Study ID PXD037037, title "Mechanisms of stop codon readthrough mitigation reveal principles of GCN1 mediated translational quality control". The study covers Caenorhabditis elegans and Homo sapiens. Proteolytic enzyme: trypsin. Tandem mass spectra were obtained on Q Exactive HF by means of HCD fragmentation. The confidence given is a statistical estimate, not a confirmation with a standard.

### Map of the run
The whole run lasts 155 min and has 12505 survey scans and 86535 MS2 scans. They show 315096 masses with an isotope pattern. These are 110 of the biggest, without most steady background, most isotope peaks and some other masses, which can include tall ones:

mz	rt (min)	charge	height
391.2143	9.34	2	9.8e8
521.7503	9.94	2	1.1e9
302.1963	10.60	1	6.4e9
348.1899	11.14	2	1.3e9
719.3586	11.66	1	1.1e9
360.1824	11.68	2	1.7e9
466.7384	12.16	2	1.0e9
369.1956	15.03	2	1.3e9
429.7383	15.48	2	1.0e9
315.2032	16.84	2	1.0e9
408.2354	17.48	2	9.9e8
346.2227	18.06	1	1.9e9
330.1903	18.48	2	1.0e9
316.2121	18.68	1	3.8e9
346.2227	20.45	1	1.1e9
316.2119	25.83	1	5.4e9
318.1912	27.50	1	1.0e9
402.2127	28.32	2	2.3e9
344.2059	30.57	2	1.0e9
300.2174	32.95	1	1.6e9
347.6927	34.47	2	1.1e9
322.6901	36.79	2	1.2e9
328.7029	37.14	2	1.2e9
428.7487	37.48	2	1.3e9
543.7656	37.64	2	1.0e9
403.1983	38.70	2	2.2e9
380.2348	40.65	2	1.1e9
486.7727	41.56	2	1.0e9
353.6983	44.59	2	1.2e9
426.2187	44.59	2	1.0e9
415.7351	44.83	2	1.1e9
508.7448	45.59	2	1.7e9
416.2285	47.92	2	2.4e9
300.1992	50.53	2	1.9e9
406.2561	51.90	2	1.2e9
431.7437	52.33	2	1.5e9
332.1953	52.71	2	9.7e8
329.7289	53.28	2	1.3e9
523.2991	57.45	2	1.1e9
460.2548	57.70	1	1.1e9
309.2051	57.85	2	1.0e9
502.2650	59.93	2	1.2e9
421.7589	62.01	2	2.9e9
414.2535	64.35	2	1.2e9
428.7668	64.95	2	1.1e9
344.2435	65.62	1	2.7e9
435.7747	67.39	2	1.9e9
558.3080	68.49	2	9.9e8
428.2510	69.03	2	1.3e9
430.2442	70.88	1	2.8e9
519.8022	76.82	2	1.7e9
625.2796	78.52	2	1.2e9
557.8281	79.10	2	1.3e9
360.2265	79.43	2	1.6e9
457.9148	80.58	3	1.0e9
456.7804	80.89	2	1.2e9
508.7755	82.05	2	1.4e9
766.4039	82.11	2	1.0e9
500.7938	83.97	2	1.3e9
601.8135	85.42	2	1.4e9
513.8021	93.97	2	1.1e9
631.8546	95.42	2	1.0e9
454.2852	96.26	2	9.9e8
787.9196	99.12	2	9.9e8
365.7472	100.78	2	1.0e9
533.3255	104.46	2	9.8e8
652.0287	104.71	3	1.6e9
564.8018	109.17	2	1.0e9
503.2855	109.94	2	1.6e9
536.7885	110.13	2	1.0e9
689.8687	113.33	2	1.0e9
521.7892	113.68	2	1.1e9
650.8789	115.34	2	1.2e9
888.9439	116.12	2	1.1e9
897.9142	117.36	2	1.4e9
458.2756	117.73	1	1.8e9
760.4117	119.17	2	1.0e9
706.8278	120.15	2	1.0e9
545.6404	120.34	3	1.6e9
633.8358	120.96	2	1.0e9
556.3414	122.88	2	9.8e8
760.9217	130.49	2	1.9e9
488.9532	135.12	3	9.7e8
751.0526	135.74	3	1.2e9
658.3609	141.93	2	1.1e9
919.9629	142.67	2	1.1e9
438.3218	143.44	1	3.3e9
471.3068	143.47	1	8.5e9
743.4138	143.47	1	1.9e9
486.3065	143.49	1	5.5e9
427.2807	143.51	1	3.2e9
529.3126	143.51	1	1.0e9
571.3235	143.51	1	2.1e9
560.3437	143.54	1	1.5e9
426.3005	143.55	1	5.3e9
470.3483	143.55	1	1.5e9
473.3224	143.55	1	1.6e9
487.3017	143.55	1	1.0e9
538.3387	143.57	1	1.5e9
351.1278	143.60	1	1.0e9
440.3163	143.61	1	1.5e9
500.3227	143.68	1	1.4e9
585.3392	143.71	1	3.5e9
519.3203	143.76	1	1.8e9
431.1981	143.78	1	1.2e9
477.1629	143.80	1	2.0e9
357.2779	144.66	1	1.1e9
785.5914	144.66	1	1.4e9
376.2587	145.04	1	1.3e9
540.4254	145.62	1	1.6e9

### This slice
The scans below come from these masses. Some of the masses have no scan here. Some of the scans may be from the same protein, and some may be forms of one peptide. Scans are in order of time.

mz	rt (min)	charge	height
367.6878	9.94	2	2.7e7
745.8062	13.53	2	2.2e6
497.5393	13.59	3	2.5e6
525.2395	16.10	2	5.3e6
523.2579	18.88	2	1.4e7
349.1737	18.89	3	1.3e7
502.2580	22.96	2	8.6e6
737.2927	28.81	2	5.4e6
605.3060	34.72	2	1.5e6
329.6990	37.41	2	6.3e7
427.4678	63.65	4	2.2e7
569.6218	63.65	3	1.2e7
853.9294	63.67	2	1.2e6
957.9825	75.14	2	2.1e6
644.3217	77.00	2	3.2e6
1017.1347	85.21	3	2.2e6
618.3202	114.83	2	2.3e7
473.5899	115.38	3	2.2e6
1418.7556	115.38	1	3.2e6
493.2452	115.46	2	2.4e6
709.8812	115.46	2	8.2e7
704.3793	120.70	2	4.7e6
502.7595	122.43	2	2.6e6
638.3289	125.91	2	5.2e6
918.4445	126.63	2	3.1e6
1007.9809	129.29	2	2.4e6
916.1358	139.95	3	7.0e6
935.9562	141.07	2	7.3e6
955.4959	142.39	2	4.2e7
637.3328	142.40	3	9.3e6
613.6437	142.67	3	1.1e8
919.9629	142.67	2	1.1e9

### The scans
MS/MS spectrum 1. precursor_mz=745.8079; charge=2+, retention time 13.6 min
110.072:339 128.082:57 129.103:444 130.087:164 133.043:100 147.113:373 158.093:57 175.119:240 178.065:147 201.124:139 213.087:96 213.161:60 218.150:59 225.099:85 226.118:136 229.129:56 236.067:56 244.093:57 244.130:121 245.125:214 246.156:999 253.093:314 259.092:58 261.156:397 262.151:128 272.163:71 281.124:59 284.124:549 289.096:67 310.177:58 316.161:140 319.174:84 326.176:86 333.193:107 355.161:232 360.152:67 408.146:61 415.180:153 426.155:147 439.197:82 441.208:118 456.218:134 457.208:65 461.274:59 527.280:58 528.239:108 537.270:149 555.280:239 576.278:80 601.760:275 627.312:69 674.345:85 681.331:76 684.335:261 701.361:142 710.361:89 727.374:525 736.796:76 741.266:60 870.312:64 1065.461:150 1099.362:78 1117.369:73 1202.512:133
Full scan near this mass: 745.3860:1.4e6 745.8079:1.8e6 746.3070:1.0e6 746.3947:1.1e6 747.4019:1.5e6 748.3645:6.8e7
Assignments:
147.113	y1
261.156	y2
461.274	y4
1065.461	y9
1202.512	y10
601.760	y10++
289.096	b2
426.155	b3
741.266	b6
870.312	b7
1117.369	b9
129.103	y1-H2O
130.087	y1-NH3
244.130	y2-NH3
408.146	b3-H2O
1099.362	b9-H2O
133.043	a1
736.796	p-H2O++
110.072	imm H
Match: C[Carbamidomethyl]QHGEEEC[Carbamidomethyl]SINK
Estimated confidence: very strong

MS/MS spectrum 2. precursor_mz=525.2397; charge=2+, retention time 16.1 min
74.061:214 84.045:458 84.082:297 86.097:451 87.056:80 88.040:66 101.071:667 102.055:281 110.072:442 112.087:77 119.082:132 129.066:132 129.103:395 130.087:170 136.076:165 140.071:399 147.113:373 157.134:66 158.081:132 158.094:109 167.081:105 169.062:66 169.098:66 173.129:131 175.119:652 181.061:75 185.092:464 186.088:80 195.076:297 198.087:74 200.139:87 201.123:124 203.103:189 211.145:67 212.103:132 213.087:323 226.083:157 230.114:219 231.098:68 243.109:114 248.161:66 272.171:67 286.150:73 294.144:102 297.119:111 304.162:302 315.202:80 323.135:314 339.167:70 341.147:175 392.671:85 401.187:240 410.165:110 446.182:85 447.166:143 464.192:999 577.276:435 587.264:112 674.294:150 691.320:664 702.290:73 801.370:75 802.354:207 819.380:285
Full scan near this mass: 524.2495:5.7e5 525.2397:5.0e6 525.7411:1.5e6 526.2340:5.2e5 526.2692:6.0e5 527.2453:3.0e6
Assignments:
175.119	y1
304.162	y2
464.192	y3
577.276	y4
691.320	y5
819.380	y6
231.098	b2
158.094	y1-NH3
286.150	y2-H2O
446.182	y3-H2O
447.166	y3-NH3
674.294	y5-NH3
801.370	y6-H2O
802.354	y6-NH3
401.187	y6-H2O++
213.087	b2-H2O
341.147	b3-H2O
102.055	a1
203.103	a2
212.103	internal TQ-H2O
230.114	internal TQ
243.109	internal QN
74.061	imm T
84.045	imm E-H2O
86.097	imm L/I
87.056	imm N
101.071	imm Q
112.087	imm R-NH3
Match: ETQNIC[Carbamidomethyl]ER
Estimated confidence: very strong

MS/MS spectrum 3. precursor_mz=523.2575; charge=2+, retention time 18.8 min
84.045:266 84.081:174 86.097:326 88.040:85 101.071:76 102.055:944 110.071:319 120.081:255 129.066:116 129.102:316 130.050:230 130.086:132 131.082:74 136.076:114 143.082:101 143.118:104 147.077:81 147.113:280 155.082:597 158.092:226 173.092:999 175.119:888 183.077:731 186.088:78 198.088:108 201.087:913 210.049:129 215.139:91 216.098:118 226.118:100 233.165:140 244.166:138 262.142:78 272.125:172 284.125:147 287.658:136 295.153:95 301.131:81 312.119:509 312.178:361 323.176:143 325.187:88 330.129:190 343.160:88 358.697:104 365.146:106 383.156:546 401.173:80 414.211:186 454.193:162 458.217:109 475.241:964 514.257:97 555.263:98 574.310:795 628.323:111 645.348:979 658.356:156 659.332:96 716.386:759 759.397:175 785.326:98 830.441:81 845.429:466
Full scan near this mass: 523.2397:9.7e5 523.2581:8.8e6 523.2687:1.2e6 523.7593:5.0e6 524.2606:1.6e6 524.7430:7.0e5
Assignments:
175.119	y1
312.178	y2
475.241	y3
574.310	y4
287.658	y4++
645.348	y5
323.176	y5++
716.386	y6
358.697	y6++
845.429	y7
201.087	b2
330.129	b3
158.092	y1-NH3
295.153	y2-NH3
458.217	y3-NH3
628.323	y5-NH3
414.211	y7-H2O++
183.077	b2-H2O
312.119	b3-H2O
383.156	b4-H2O
454.193	b5-H2O
102.055	a1
173.092	a2
514.257	p-H2O++
143.082	internal AA
272.125	internal AEA
301.131	internal YH
343.160	internal AEAA
84.045	imm E-H2O
110.071	imm H
136.076	imm Y
Match: EAEAAVYHR
Estimated confidence: very strong

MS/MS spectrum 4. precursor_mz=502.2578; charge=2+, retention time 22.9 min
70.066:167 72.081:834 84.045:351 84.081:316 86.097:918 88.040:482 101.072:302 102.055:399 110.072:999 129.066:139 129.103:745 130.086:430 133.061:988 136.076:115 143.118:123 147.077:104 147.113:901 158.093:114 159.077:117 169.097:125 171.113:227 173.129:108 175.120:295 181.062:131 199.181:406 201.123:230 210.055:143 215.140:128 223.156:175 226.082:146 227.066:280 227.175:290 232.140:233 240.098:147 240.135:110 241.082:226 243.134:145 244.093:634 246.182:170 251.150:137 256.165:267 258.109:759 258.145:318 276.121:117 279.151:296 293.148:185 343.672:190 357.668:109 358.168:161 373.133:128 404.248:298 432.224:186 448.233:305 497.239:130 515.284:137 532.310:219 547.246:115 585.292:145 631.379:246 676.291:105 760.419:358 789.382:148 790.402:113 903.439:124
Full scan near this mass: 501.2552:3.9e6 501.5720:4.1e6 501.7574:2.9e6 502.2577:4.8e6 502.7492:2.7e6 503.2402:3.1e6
Assignments:
147.113	y1
246.182	y2
404.248	y4
532.310	y5
631.379	y6
760.419	y7
244.093	b2
373.133	b3
129.103	y1-H2O
130.086	y1-NH3
515.284	y5-NH3
258.145	y5-NH3++
226.082	b2-H2O
227.066	b2-NH3
88.040	a1
72.081	imm V
84.045	imm E-H2O
84.081	imm K-NH3
101.072	imm Q
102.055	imm E
Match: DQEVQSAVK
Estimated confidence: very strong

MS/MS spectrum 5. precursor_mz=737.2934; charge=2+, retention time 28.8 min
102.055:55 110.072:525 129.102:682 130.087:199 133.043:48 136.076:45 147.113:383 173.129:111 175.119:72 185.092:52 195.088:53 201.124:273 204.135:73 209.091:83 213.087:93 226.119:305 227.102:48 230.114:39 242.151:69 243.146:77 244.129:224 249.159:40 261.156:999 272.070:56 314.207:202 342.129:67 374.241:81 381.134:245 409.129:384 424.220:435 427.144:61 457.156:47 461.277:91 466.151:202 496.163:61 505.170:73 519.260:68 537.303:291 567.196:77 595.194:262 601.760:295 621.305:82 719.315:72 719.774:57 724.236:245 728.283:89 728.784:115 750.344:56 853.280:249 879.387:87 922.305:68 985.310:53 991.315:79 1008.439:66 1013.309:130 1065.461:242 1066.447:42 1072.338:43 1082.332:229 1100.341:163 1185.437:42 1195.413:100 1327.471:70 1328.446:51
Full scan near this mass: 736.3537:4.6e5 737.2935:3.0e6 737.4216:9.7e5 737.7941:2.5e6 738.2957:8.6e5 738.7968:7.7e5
Relative to scan 1, the neutral mass is about 17.03 Da lighter. Shared peaks include that scan's y1, y2, y4, y9 and y10++. Shifted by that mass: that scan's b2 to 272.070, b3 to 409.129, b6 to 724.236, b7 to 853.280, b9 to 1100.341.
Assignments:
147.113	y1
261.156	y2
374.241	y3
461.277	y4
621.305	y5
750.344	y6
879.387	y7
1008.439	y8
1065.461	y9
601.760	y10++
272.070	b2
409.129	b3
466.151	b4
595.194	b5
724.236	b6
853.280	b7
427.144	b7++
1013.309	b8
1100.341	b9
1327.471	b11
129.102	y1-H2O
130.087	y1-NH3
243.146	y2-H2O
244.129	y2-NH3
1082.332	b9-H2O
1195.413	b10-H2O
133.043	a1
381.134	a3
567.196	a5
985.310	a8
728.283	p-H2O++
728.784	p-NH3++
173.129	internal SI-CO
195.088	internal HG
201.124	internal SI
102.055	imm E
110.072	imm H
Match: C[Carbamidomethyl]Q[Ammonia-loss]HGEEEC[Carbamidomethyl]SINK
Estimated confidence: strong

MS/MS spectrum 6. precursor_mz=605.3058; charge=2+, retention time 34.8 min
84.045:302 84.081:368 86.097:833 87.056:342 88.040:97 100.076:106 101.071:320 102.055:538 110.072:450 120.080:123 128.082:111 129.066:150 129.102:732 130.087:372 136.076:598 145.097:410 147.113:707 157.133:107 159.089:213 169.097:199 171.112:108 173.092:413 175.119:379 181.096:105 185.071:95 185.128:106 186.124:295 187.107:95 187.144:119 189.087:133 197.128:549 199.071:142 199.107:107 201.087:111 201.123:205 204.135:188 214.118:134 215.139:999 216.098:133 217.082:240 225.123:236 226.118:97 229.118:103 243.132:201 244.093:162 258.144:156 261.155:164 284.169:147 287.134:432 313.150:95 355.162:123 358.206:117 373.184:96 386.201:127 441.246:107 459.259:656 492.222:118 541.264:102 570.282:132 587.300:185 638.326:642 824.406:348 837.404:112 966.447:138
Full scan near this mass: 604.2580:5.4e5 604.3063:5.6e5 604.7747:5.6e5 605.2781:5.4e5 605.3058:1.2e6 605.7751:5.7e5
Assignments:
147.113	y1
284.169	y2
541.264	y4
638.326	y5
824.406	y6
173.092	b2
287.134	b3
386.201	b4
129.102	y1-H2O
130.087	y1-NH3
145.097	a2
358.206	a4
355.162	internal PEQ
492.222	internal PEQH
84.045	imm E-H2O
84.081	imm K-NH3
87.056	imm N
101.071	imm Q
102.055	imm E
110.072	imm H
159.089	imm W
Match: TANVWPEQHK
Estimated confidence: very strong

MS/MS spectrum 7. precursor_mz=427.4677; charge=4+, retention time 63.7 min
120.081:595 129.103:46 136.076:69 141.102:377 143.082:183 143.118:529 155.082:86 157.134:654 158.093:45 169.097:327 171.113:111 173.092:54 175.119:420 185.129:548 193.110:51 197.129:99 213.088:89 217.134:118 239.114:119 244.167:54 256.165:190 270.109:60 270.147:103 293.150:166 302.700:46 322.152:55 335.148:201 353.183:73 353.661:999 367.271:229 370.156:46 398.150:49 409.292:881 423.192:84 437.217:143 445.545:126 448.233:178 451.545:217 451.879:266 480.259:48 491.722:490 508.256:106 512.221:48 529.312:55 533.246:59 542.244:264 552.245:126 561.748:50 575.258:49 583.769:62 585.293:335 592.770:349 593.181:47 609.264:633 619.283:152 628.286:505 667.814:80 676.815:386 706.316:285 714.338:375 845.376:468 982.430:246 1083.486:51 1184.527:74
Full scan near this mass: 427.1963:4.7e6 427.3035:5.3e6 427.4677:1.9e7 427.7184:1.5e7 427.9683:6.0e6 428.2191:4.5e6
Assignments:
175.119	y1
335.148	y2
448.233	y3
585.293	y4
293.150	y4++
714.338	y5
845.376	y6
423.192	y6++
982.430	y7
491.722	y7++
1083.486	y8
542.244	y8++
1184.527	y9
592.770	y9++
628.286	y10++
676.815	y11++
451.545	y11+++
185.129	b2
256.165	b3
158.093	y1-NH3
533.246	y8-H2O++
583.769	y9-H2O++
619.283	y10-H2O++
667.814	y11-H2O++
157.134	a2
141.102	internal PA-CO
143.082	internal AA
143.118	internal AV-CO
155.082	internal AT-H2O
169.097	internal PA
171.113	internal AV
173.092	internal AT
197.129	internal VP
239.114	internal TH
270.147	internal PAT
370.156	internal THM
398.150	internal HME
508.256	internal PATTH
451.879	y11+++ M+1
Match: LAAVPATTHMEHLC[Carbamidomethyl]R
Estimated confidence: very strong

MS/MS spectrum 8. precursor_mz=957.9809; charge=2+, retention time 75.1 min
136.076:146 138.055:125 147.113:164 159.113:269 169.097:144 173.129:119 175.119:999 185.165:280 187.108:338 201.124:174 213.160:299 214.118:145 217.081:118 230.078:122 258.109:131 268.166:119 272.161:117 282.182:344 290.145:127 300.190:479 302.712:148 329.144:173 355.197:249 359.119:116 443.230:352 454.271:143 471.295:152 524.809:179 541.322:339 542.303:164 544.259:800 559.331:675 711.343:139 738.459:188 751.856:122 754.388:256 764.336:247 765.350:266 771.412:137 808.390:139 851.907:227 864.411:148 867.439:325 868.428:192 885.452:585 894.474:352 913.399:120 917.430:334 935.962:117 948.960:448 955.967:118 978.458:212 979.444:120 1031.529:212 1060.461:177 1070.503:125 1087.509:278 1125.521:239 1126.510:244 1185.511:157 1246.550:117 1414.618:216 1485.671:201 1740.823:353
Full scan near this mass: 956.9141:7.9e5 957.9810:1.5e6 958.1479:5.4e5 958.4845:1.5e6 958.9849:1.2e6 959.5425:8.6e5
Assignments:
175.119	y1
290.145	y2
559.331	y4
771.412	y6
885.452	y7
1087.509	y9
544.259	y9++
751.856	y13++
808.390	y14++
851.907	y15++
213.160	b2
300.190	b3
1740.823	b16
541.322	y4-H2O
542.303	y4-NH3
754.388	y6-NH3
867.439	y7-H2O
868.428	y7-NH3
1185.511	y10-NH3
1414.618	y12-NH3
1485.671	y13-NH3
282.182	b3-H2O
185.165	a2
948.960	p-H2O++
173.129	internal LS-CO
201.124	internal LS
230.078	internal DN
272.161	internal SLA
Match: VLSLATQDSDNPDLRDR
Estimated confidence: very strong

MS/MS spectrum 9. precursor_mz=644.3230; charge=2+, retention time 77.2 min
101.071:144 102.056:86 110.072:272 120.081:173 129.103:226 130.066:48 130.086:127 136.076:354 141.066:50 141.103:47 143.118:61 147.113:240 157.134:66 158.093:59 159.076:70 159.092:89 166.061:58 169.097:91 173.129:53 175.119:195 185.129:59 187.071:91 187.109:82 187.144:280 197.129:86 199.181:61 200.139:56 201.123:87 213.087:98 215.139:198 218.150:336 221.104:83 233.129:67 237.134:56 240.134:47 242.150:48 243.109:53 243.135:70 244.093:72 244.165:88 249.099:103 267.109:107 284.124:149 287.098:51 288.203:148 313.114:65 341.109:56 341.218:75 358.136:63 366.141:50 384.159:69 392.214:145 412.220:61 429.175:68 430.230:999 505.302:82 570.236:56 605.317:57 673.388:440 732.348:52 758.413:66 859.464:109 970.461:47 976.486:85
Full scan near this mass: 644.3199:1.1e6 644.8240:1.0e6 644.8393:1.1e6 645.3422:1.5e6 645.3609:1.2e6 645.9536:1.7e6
Assignments:
147.113	y1
392.214	y4
505.302	y5
673.388	y7
859.464	y8
187.071	b2
244.093	b3
358.136	b4
429.175	b5
129.103	y1-H2O
130.086	y1-NH3
341.109	b4-NH3
159.076	a2
242.150	internal AIG
243.109	internal GNA
287.098	internal DGN
159.092	imm W
Match: ADGNAWPAIGSTK
Estimated confidence: very strong

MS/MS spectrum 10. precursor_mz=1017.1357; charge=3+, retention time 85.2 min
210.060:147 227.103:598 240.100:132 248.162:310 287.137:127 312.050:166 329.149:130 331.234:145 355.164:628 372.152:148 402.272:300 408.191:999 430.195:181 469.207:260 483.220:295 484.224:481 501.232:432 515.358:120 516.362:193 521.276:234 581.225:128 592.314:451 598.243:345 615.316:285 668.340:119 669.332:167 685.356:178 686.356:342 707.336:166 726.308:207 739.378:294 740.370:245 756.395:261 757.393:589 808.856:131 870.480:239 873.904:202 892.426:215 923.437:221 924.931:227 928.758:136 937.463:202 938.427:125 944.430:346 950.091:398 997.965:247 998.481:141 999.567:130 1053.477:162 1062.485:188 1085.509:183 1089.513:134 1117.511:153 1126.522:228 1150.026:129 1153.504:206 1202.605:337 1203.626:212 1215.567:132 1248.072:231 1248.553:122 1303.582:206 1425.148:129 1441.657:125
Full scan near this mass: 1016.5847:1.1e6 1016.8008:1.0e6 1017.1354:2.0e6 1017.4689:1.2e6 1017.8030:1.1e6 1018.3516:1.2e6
Assignments:
248.162	y2
408.191	y3
521.276	y4
592.314	y5
707.336	y6
892.426	y8
1153.504	y10
873.904	y15++
997.965	y17++
950.091	y24+++
669.332	b6
1441.657	y13-CH4SO
808.856	y14-NH3++
1053.477	y18-NH3++
1117.511	y19-NH3++
355.164	internal PEQ
372.152	internal EQN
469.207	internal PEQN
726.308	internal PEQNEQ
Match: SIPEQNEQQFTLQNTHNM[Oxidation]NADAIC[Carbamidomethyl]TK at M+1
Estimated confidence: moderate
Also possible: SIPEQNEQQ[Deamidated]FTLQNTHNM[Oxidation]NADAIC[Carbamidomethyl]TK - very weak
The 1 Da shift has two readings: isotope or deamidation.

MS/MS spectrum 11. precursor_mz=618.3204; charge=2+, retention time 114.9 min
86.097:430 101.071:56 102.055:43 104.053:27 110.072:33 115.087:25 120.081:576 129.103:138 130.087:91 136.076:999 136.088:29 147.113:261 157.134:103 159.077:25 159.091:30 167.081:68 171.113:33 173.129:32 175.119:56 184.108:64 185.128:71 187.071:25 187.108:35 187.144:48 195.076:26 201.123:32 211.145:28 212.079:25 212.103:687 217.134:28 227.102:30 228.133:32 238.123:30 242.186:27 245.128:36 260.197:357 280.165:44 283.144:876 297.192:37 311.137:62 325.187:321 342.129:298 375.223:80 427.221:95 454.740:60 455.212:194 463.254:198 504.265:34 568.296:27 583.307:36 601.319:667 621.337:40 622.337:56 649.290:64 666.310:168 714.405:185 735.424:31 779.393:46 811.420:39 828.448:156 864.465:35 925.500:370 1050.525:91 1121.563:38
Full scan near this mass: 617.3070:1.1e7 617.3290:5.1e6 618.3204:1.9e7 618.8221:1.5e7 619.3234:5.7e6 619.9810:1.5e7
Assignments:
147.113	y1
260.197	y2
375.223	y3
504.265	y4
601.319	y5
714.405	y6
828.448	y7
925.500	y8
463.254	y8++
311.137	b2
129.103	y1-H2O
130.087	y1-NH3
242.186	y2-H2O
583.307	y5-H2O
811.420	y7-NH3
454.740	y8-NH3++
283.144	a2
184.108	internal PN-CO
211.145	internal LP
212.103	internal PN
217.134	internal FP-CO
227.102	internal PE
228.133	internal NL
245.128	internal FP
325.187	internal PNL
342.129	internal PED
455.212	internal LPED
666.310	internal PNLPED
86.097	imm L/I
102.055	imm E
120.081	imm F
136.076	imm Y
Match: YFPNLPEDIK
Estimated confidence: very strong

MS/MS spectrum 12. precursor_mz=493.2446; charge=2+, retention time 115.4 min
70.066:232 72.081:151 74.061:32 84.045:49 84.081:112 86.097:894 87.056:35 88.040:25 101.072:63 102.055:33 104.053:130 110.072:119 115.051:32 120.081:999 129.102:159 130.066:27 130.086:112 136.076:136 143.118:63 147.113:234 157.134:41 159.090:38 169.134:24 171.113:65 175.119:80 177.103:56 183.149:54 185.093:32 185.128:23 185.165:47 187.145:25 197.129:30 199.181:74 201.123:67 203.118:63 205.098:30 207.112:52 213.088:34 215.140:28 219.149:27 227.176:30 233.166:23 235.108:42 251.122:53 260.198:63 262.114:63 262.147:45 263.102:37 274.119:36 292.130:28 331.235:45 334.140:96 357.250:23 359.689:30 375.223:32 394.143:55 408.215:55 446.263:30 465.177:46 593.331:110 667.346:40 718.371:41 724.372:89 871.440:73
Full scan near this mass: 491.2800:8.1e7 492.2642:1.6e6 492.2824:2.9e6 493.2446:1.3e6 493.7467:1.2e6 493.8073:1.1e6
Assignments:
147.113	y1
260.198	y2
331.235	y3
446.263	y4
593.331	y5
724.372	y6
871.440	y7
115.051	b2
129.102	y1-H2O
130.086	y1-NH3
87.056	a2
157.134	internal AI-CO
177.103	internal GF-CO
185.128	internal AI
205.098	internal GF
235.108	internal FD-CO
263.102	internal FD
334.140	internal FDA
394.143	internal MFD
84.081	imm K-NH3
86.097	imm L/I
88.040	imm D
104.053	imm M
120.081	imm F
Match: GGFMFDAIK
Estimated confidence: very strong

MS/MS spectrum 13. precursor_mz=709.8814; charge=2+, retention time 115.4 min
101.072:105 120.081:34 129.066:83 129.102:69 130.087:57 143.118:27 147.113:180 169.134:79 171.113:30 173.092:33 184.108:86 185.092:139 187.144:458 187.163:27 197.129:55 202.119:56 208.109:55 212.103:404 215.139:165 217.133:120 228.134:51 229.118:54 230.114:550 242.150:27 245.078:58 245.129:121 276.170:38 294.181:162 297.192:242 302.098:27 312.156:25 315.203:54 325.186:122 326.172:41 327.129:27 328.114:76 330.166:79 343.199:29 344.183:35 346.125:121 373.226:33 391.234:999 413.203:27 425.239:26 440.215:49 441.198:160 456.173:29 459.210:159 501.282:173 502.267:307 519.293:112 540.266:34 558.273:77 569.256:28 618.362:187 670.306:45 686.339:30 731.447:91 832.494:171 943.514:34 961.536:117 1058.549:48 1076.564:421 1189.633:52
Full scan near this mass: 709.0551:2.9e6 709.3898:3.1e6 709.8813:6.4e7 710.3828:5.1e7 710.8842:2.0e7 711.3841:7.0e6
Assignments:
147.113	y1
294.181	y2
391.234	y3
519.293	y4
618.362	y5
731.447	y6
832.494	y7
961.536	y8
1076.564	y9
129.066	b2
230.114	b3
343.199	b4
129.102	y1-H2O
130.087	y1-NH3
276.170	y2-H2O
373.226	y3-H2O
501.282	y4-H2O
502.267	y4-NH3
1058.549	y9-H2O
212.103	b3-H2O
325.186	b4-H2O
440.215	b5-H2O
569.256	b6-H2O
670.306	b7-H2O
101.072	a2
202.119	a3
315.203	a4
173.092	internal AT
187.144	internal TI-CO
197.129	internal TI-H2O
215.139	internal TI
217.133	internal PF-CO
228.134	internal VQ
229.118	internal ID
245.078	internal DE
245.129	internal PF
312.156	internal TID-H2O
326.172	internal ETI-H2O
328.114	internal DET-H2O
330.166	internal TID
344.183	internal ETI
346.125	internal DET
459.210	internal TIDE
120.081	imm F
Match: GATIDETIVQPFK
Estimated confidence: very strong

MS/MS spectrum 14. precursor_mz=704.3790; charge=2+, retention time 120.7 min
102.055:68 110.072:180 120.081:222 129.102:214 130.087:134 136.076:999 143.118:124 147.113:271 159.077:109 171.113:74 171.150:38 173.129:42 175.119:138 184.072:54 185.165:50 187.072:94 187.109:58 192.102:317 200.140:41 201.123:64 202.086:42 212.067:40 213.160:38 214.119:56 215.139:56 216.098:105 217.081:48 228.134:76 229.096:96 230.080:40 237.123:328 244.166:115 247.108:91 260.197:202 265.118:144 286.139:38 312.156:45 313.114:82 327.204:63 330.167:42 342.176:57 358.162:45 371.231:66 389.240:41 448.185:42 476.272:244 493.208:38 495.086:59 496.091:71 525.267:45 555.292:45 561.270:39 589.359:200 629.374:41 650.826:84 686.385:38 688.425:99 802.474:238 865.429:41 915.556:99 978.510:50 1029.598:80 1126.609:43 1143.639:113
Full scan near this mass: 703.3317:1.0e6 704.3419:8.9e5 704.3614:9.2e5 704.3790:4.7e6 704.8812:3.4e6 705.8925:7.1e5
Assignments:
147.113	y1
260.197	y2
389.240	y3
476.272	y4
589.359	y5
688.425	y6
802.474	y7
915.556	y8
1029.598	y9
1143.639	y10
265.118	b2
493.208	b4
129.102	y1-H2O
130.087	y1-NH3
371.231	y3-H2O
1126.609	y10-NH3
247.108	b2-H2O
237.123	a2
173.129	internal LS-CO
185.165	internal VL-CO
200.140	internal NL-CO
201.123	internal LS
213.160	internal VL
214.119	internal NV
216.098	internal TN
217.081	internal SE
228.134	internal NL
229.096	internal NN
312.156	internal LSE-H2O
327.204	internal LNV
330.167	internal LSE
342.176	internal NNL
102.055	imm E
136.076	imm Y
Match: YTNNLNVLSELK
Estimated confidence: very strong

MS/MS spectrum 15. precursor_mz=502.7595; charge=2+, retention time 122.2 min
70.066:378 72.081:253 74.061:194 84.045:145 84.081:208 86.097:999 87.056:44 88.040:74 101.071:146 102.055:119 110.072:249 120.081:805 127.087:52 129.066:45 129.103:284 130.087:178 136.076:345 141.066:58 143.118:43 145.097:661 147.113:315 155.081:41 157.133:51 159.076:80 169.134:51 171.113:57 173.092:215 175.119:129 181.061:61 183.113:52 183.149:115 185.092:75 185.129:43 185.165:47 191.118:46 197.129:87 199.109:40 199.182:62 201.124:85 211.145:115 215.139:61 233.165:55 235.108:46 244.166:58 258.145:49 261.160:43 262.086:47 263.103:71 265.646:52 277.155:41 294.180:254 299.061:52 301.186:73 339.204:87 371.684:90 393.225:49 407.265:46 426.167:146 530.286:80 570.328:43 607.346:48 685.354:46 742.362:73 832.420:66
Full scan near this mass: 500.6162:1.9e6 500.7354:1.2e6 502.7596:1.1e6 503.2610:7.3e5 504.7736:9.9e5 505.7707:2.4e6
Assignments:
147.113	y1
294.180	y2
407.265	y3
570.328	y4
685.354	y5
832.420	y6
173.092	b2
129.103	y1-H2O
130.087	y1-NH3
277.155	y2-NH3
155.081	b2-H2O
74.061	a1
145.097	a2
233.165	internal IF-CO
235.108	internal FD-CO
261.160	internal IF
263.103	internal FD
426.167	internal FDY
84.081	imm K-NH3
86.097	imm L/I
88.040	imm D
120.081	imm F
136.076	imm Y
Match: TAFDYIFK
Estimated confidence: very strong

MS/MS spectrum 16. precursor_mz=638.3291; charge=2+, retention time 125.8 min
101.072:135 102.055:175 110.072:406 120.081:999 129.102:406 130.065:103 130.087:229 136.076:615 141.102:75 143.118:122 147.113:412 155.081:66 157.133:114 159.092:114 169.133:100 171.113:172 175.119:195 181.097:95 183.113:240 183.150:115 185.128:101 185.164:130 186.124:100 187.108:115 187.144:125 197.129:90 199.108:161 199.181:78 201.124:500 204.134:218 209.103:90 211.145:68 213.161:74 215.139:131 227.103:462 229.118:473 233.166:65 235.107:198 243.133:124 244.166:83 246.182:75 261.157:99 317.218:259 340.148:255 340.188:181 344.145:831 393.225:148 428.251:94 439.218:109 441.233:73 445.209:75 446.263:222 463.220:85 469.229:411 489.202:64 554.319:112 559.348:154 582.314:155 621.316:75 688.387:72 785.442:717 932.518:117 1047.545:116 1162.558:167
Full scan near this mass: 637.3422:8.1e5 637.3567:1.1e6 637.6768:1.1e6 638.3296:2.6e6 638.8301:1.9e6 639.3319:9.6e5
Assignments:
147.113	y1
204.134	y2
317.218	y3
446.263	y4
559.348	y5
688.387	y6
785.442	y7
393.225	y7++
932.518	y8
1047.545	y9
1162.558	y10
229.118	b2
344.145	b3
129.102	y1-H2O
130.087	y1-NH3
186.124	y2-H2O
187.108	y2-NH3
428.251	y4-H2O
201.124	a2
143.118	internal LG-CO
171.113	internal LG
199.108	internal PE-CO
215.139	internal EI-CO
227.103	internal PE
243.133	internal EI
340.188	internal PEI
469.229	internal PEIE
489.202	internal DFPE
582.314	internal PEIEL
102.055	imm E
120.081	imm F
Match: IDDFPEIELGK
Estimated confidence: very strong

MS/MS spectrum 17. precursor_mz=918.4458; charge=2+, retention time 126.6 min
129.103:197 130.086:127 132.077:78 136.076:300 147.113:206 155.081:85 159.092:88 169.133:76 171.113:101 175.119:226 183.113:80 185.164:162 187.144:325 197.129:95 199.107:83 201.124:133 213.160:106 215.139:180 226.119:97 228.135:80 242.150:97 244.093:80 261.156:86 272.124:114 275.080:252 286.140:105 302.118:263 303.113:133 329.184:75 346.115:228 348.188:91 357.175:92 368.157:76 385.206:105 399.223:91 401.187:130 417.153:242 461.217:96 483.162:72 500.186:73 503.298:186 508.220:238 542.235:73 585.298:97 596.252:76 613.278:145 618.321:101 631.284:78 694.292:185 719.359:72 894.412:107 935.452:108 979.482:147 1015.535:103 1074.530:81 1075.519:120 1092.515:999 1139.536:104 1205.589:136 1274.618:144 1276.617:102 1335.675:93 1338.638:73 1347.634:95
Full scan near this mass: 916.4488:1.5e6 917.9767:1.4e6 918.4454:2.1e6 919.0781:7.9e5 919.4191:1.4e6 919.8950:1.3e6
Assignments:
147.113	y1
261.156	y2
348.188	y3
508.220	y4
694.292	y5
894.412	y7
1092.515	y9
1205.589	y10
1276.617	y11
215.139	b2
329.184	b3
631.284	b6
129.103	y1-H2O
130.086	y1-NH3
197.129	b2-H2O
542.235	b5-H2O
613.278	b6-H2O
187.144	a2
286.140	internal PTS
303.113	internal C[Carbamidomethyl]AA
346.115	internal NC[Carbamidomethyl]A
399.223	internal IPTS
417.153	internal NC[Carbamidomethyl]AA
585.298	internal PTSLW
159.092	imm W
Match: TINC[Carbamidomethyl]AAIPTSLWC[Carbamidomethyl]SNK
Estimated confidence: very strong

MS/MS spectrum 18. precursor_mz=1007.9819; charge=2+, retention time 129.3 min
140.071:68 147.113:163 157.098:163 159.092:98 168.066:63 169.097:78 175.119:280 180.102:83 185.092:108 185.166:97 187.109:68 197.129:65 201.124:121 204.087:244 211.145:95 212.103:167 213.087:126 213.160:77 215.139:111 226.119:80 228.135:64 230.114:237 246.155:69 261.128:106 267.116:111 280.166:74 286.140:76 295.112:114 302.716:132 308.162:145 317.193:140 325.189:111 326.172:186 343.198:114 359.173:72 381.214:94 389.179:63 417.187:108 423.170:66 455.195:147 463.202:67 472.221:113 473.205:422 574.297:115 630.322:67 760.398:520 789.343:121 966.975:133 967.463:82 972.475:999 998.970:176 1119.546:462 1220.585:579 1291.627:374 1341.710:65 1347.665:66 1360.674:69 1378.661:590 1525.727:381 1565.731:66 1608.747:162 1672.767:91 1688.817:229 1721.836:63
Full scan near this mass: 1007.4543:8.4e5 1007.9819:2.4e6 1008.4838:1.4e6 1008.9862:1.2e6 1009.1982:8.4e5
Assignments:
175.119	y1
246.155	y2
317.193	y3
574.297	y5
760.398	y7
972.475	y9
1119.546	y10
1220.585	y11
1291.627	y12
1378.661	y13
1525.727	y14
1672.767	y15
230.114	b2
343.198	b3
212.103	b2-H2O
213.087	b2-NH3
325.189	b3-H2O
326.172	b3-NH3
472.221	b4-H2O
473.205	b4-NH3
998.970	p-H2O++
169.097	internal SV-H2O
187.109	internal SV
197.129	internal TL-H2O
215.139	internal TL
228.135	internal VQ
261.128	internal LM[Oxidation]
267.116	internal M[Oxidation]F-CO
295.112	internal M[Oxidation]F
Match: QTLM[Oxidation]FSATFPDSVQEAAR
Estimated confidence: very strong

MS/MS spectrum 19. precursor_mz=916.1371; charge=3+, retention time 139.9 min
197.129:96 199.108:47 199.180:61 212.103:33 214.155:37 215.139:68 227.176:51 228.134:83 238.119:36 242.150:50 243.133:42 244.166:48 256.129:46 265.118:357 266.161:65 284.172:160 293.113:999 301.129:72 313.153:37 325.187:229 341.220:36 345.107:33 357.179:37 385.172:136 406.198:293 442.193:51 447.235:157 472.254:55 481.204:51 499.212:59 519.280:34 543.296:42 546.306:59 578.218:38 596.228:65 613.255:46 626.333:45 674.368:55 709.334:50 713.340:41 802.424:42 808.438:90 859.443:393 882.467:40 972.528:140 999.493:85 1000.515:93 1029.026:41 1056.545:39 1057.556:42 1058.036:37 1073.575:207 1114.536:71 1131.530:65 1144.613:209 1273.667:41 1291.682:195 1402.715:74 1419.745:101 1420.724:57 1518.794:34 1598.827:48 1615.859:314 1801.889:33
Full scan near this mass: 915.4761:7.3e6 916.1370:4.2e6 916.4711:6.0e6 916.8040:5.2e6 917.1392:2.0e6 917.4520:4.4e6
Assignments:
284.172	y2
447.235	y3
546.306	y4
674.368	y5
802.424	y6
859.443	y7
972.528	y8
1073.575	y9
1144.613	y10
1291.682	y11
1419.745	y12
1518.794	y13
1615.859	y14
808.438	y14++
1000.515	y18++
1029.026	y19++
293.113	b2
406.198	b3
519.280	b4
1131.530	b11
266.161	y2-H2O
1056.545	y9-NH3
1273.667	y11-H2O
1402.715	y12-NH3
1598.827	y14-NH3
265.118	a2
197.129	internal PV
199.108	internal PT
199.180	internal IL-CO
212.103	internal GGP
215.139	internal TI
227.176	internal IL
228.134	internal LN
238.119	internal GPT-H2O
243.133	internal EI
256.129	internal GPT
301.129	internal YH
313.153	internal GGPT
325.187	internal PVQ
341.220	internal ILN
385.172	internal PTGE
472.254	internal PVQF
543.296	internal PVQFA
1057.556	y9-NH3 M+1
Match: YEILNGGPTGEPVQFATIGQQVYHK
Estimated confidence: very strong

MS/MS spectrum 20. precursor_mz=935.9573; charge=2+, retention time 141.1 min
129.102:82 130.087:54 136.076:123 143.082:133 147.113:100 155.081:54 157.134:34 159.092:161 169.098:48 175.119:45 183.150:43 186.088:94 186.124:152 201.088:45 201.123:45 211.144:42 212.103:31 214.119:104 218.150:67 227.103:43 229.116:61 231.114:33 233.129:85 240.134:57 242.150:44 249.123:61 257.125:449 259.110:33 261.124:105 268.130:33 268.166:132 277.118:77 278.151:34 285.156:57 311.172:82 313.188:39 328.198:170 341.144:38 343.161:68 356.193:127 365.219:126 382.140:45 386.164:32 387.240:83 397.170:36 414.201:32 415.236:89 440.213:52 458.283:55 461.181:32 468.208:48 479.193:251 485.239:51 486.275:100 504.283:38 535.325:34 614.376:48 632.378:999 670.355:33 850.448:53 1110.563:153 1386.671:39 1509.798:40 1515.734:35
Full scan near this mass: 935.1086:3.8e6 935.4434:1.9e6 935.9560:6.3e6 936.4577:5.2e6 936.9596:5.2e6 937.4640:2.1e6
Assignments:
147.113	y1
218.150	y2
365.219	y3
535.325	y5
632.378	y6
850.448	y7
1110.563	y9
1386.671	y11
143.082	b2
257.125	b3
356.193	b4
485.239	b5
129.102	y1-H2O
130.087	y1-NH3
201.123	y2-NH3
468.208	b5-NH3
328.198	a4
155.081	internal PG
186.088	internal AN
186.124	internal NV-CO
214.119	internal NV
227.103	internal EP
229.116	internal VE
233.129	internal PY-CO
249.123	internal EF-CO
259.110	internal EF-H2O
261.124	internal PY
268.166	internal PGL
277.118	internal EF
285.156	internal ANV
343.161	internal NVE
382.140	internal YW[Dioxidation]
414.201	internal ANVE
415.236	internal PGLF
479.193	internal PYW[Dioxidation]
486.275	internal PGLFA
136.076	imm Y
159.092	imm W
Match: AANVEFEPYW[Dioxidation]PGLFAK
Estimated confidence: strong

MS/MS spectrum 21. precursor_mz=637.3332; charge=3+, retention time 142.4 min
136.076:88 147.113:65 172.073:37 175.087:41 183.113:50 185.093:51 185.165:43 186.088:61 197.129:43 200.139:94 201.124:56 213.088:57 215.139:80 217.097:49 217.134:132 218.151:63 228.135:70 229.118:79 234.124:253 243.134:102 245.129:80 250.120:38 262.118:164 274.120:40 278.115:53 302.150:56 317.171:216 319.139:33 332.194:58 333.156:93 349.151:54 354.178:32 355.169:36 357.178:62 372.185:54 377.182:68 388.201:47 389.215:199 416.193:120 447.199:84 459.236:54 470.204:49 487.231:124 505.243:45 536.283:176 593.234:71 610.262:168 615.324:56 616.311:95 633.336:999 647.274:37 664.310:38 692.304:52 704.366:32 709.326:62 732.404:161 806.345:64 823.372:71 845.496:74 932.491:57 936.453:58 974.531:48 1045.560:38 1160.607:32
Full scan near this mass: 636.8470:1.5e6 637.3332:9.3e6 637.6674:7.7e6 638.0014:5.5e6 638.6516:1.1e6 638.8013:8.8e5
Assignments:
147.113	y1
218.151	y2
332.194	y3
389.215	y4
536.283	y5
633.336	y6
317.171	y6++
732.404	y7
845.496	y8
974.531	y9
262.118	b2
333.156	b3
447.199	b4
610.262	b5
709.326	b6
823.372	b7
936.453	b8
200.139	y2-H2O
201.124	y2-NH3
372.185	y4-NH3
616.311	y6-NH3
593.234	b5-NH3
692.304	b6-NH3
806.345	b7-NH3
234.124	a2
172.073	internal GN
186.088	internal AN
197.129	internal VP
215.139	internal IE-CO
217.134	internal PF-CO
228.135	internal NI
243.134	internal IE
245.129	internal PF
250.120	internal NY-CO
278.115	internal NY
302.150	internal PFG
319.139	internal FGN
349.151	internal ANY
357.178	internal NIE
377.182	internal NYV
416.193	internal PFGN
487.231	internal PFGNA
136.076	imm Y
Match: NFANYVNIELVPFGNAK
Estimated confidence: very strong

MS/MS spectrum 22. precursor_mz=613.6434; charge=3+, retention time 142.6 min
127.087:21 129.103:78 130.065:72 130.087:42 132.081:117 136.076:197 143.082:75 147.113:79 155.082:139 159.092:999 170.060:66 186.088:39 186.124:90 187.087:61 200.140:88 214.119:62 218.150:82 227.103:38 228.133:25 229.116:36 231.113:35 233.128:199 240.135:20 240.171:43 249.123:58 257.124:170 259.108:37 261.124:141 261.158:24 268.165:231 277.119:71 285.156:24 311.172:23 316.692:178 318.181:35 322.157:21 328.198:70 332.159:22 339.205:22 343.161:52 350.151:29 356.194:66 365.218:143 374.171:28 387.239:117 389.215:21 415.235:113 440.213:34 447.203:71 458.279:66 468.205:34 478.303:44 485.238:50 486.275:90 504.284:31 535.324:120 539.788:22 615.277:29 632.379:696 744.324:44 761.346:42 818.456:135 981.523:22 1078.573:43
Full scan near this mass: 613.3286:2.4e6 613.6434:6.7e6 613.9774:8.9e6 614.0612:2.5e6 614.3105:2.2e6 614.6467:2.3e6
Compared with scan 20, this peptide measures about 31.99 Da lighter. The peaks in common include scan 20's b3, b4, b5, y1, y2, y3, y5 and y6. Moved by the same mass: scan 20's y7 to 818.456, y9 to 1078.573.
Assignments:
147.113	y1
218.150	y2
365.218	y3
478.303	y4
535.324	y5
268.165	y5++
632.379	y6
316.692	y6++
818.456	y7
981.523	y8
1078.573	y9
539.788	y9++
143.082	b2
257.124	b3
356.194	b4
485.238	b5
761.346	b7
129.103	y1-H2O
130.087	y1-NH3
200.140	y2-H2O
468.205	b5-NH3
615.277	b6-NH3
744.324	b7-NH3
328.198	a4
127.087	internal PG-CO
155.082	internal PG
186.088	internal AN
186.124	internal NV-CO
214.119	internal NV
227.103	internal EP
229.116	internal VE
233.128	internal PY-CO
249.123	internal EF-CO
259.108	internal EF-H2O
261.124	internal PY
261.158	internal LF
277.119	internal EF
285.156	internal ANV
318.181	internal GLF
322.157	internal YW-CO
343.161	internal NVE
350.151	internal YW
374.171	internal FEP
389.215	internal GLFA
415.235	internal PGLF
447.203	internal PYW
486.275	internal PGLFA
136.076	imm Y
159.092	imm W
Match: AANVEFEPYWPGLFAK
Estimated confidence: very strong

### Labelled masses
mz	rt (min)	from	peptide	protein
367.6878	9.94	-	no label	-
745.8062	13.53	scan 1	C[Carbamidomethyl]QHGEEEC[Carbamidomethyl]SINK	F37H8.5
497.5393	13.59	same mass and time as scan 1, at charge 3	C[Carbamidomethyl]QHGEEEC[Carbamidomethyl]SINK	F37H8.5
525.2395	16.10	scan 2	ETQNIC[Carbamidomethyl]ER	apb-1
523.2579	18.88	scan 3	EAEAAVYHR	pyk-1
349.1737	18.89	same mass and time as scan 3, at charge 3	EAEAAVYHR	pyk-1
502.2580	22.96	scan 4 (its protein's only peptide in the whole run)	DQEVQSAVK	R07E5.19 (rests on one peptide)
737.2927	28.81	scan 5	C[Carbamidomethyl]Q[Ammonia-loss]HGEEEC[Carbamidomethyl]SINK	F37H8.5
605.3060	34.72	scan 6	TANVWPEQHK	F37H8.5
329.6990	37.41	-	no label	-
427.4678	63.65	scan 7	LAAVPATTHMEHLC[Carbamidomethyl]R	pyk-1
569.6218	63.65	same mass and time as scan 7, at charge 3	LAAVPATTHMEHLC[Carbamidomethyl]R	pyk-1
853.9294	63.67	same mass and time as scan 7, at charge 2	LAAVPATTHMEHLC[Carbamidomethyl]R	pyk-1
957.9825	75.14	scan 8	VLSLATQDSDNPDLRDR	apb-1 (or a close relative)
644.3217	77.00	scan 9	ADGNAWPAIGSTK	dpyd-1
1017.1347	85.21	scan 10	SIPEQNEQQFTLQNTHNM[Oxidation]NADAIC[Carbamidomethyl]TK at M+1 (uncertain)	apb-1, if the peptide is right
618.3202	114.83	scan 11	YFPNLPEDIK	zmp-4
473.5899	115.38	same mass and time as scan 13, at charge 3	GATIDETIVQPFK	pdha-1
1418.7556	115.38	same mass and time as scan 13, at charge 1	GATIDETIVQPFK	pdha-1
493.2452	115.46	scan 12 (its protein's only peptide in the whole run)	GGFMFDAIK	gpx-1 (rests on one peptide)
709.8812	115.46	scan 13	GATIDETIVQPFK	pdha-1
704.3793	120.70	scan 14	YTNNLNVLSELK	apb-1
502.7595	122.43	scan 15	TAFDYIFK	C56A3.4
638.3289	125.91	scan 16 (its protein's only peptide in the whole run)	IDDFPEIELGK	bam-2 (rests on one peptide)
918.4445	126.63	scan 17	TINC[Carbamidomethyl]AAIPTSLWC[Carbamidomethyl]SNK	F37H8.5
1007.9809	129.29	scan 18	QTLM[Oxidation]FSATFPDSVQEAAR	glh-1 (or a close relative)
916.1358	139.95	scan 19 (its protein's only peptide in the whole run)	YEILNGGPTGEPVQFATIGQQVYHK	cut-3 (rests on one peptide)
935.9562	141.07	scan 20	AANVEFEPYW[Dioxidation]PGLFAK	rplp-1
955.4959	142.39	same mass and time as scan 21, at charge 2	NFANYVNIELVPFGNAK	F37H8.5
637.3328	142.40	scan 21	NFANYVNIELVPFGNAK	F37H8.5
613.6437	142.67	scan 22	AANVEFEPYWPGLFAK	rplp-1
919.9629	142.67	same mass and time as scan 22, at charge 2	AANVEFEPYWPGLFAK	rplp-1

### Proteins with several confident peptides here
- Scans 1, 5, 6, 17 and 21: 4 peptides of GILT-like protein F37H8.5 (F37H8.5, O17861). These scans cover residues 37-52, 104-120, 129-140 and 212-221 of its 277 residues.
- Scans 2, 8 and 14: 3 peptides of AP complex subunit beta (apb-1, Q9N4F3). These scans cover residues 233-240, 503-519 and 912-923 of its 955 residues. 1 of the peptides could also come from a close relative. Scan 10 may belong here too.
- Scans 3 and 7: 2 peptides of Pyruvate kinase (pyk-1, B7WNA0). These scans cover residues 404-418 and 766-774 of its 913 residues.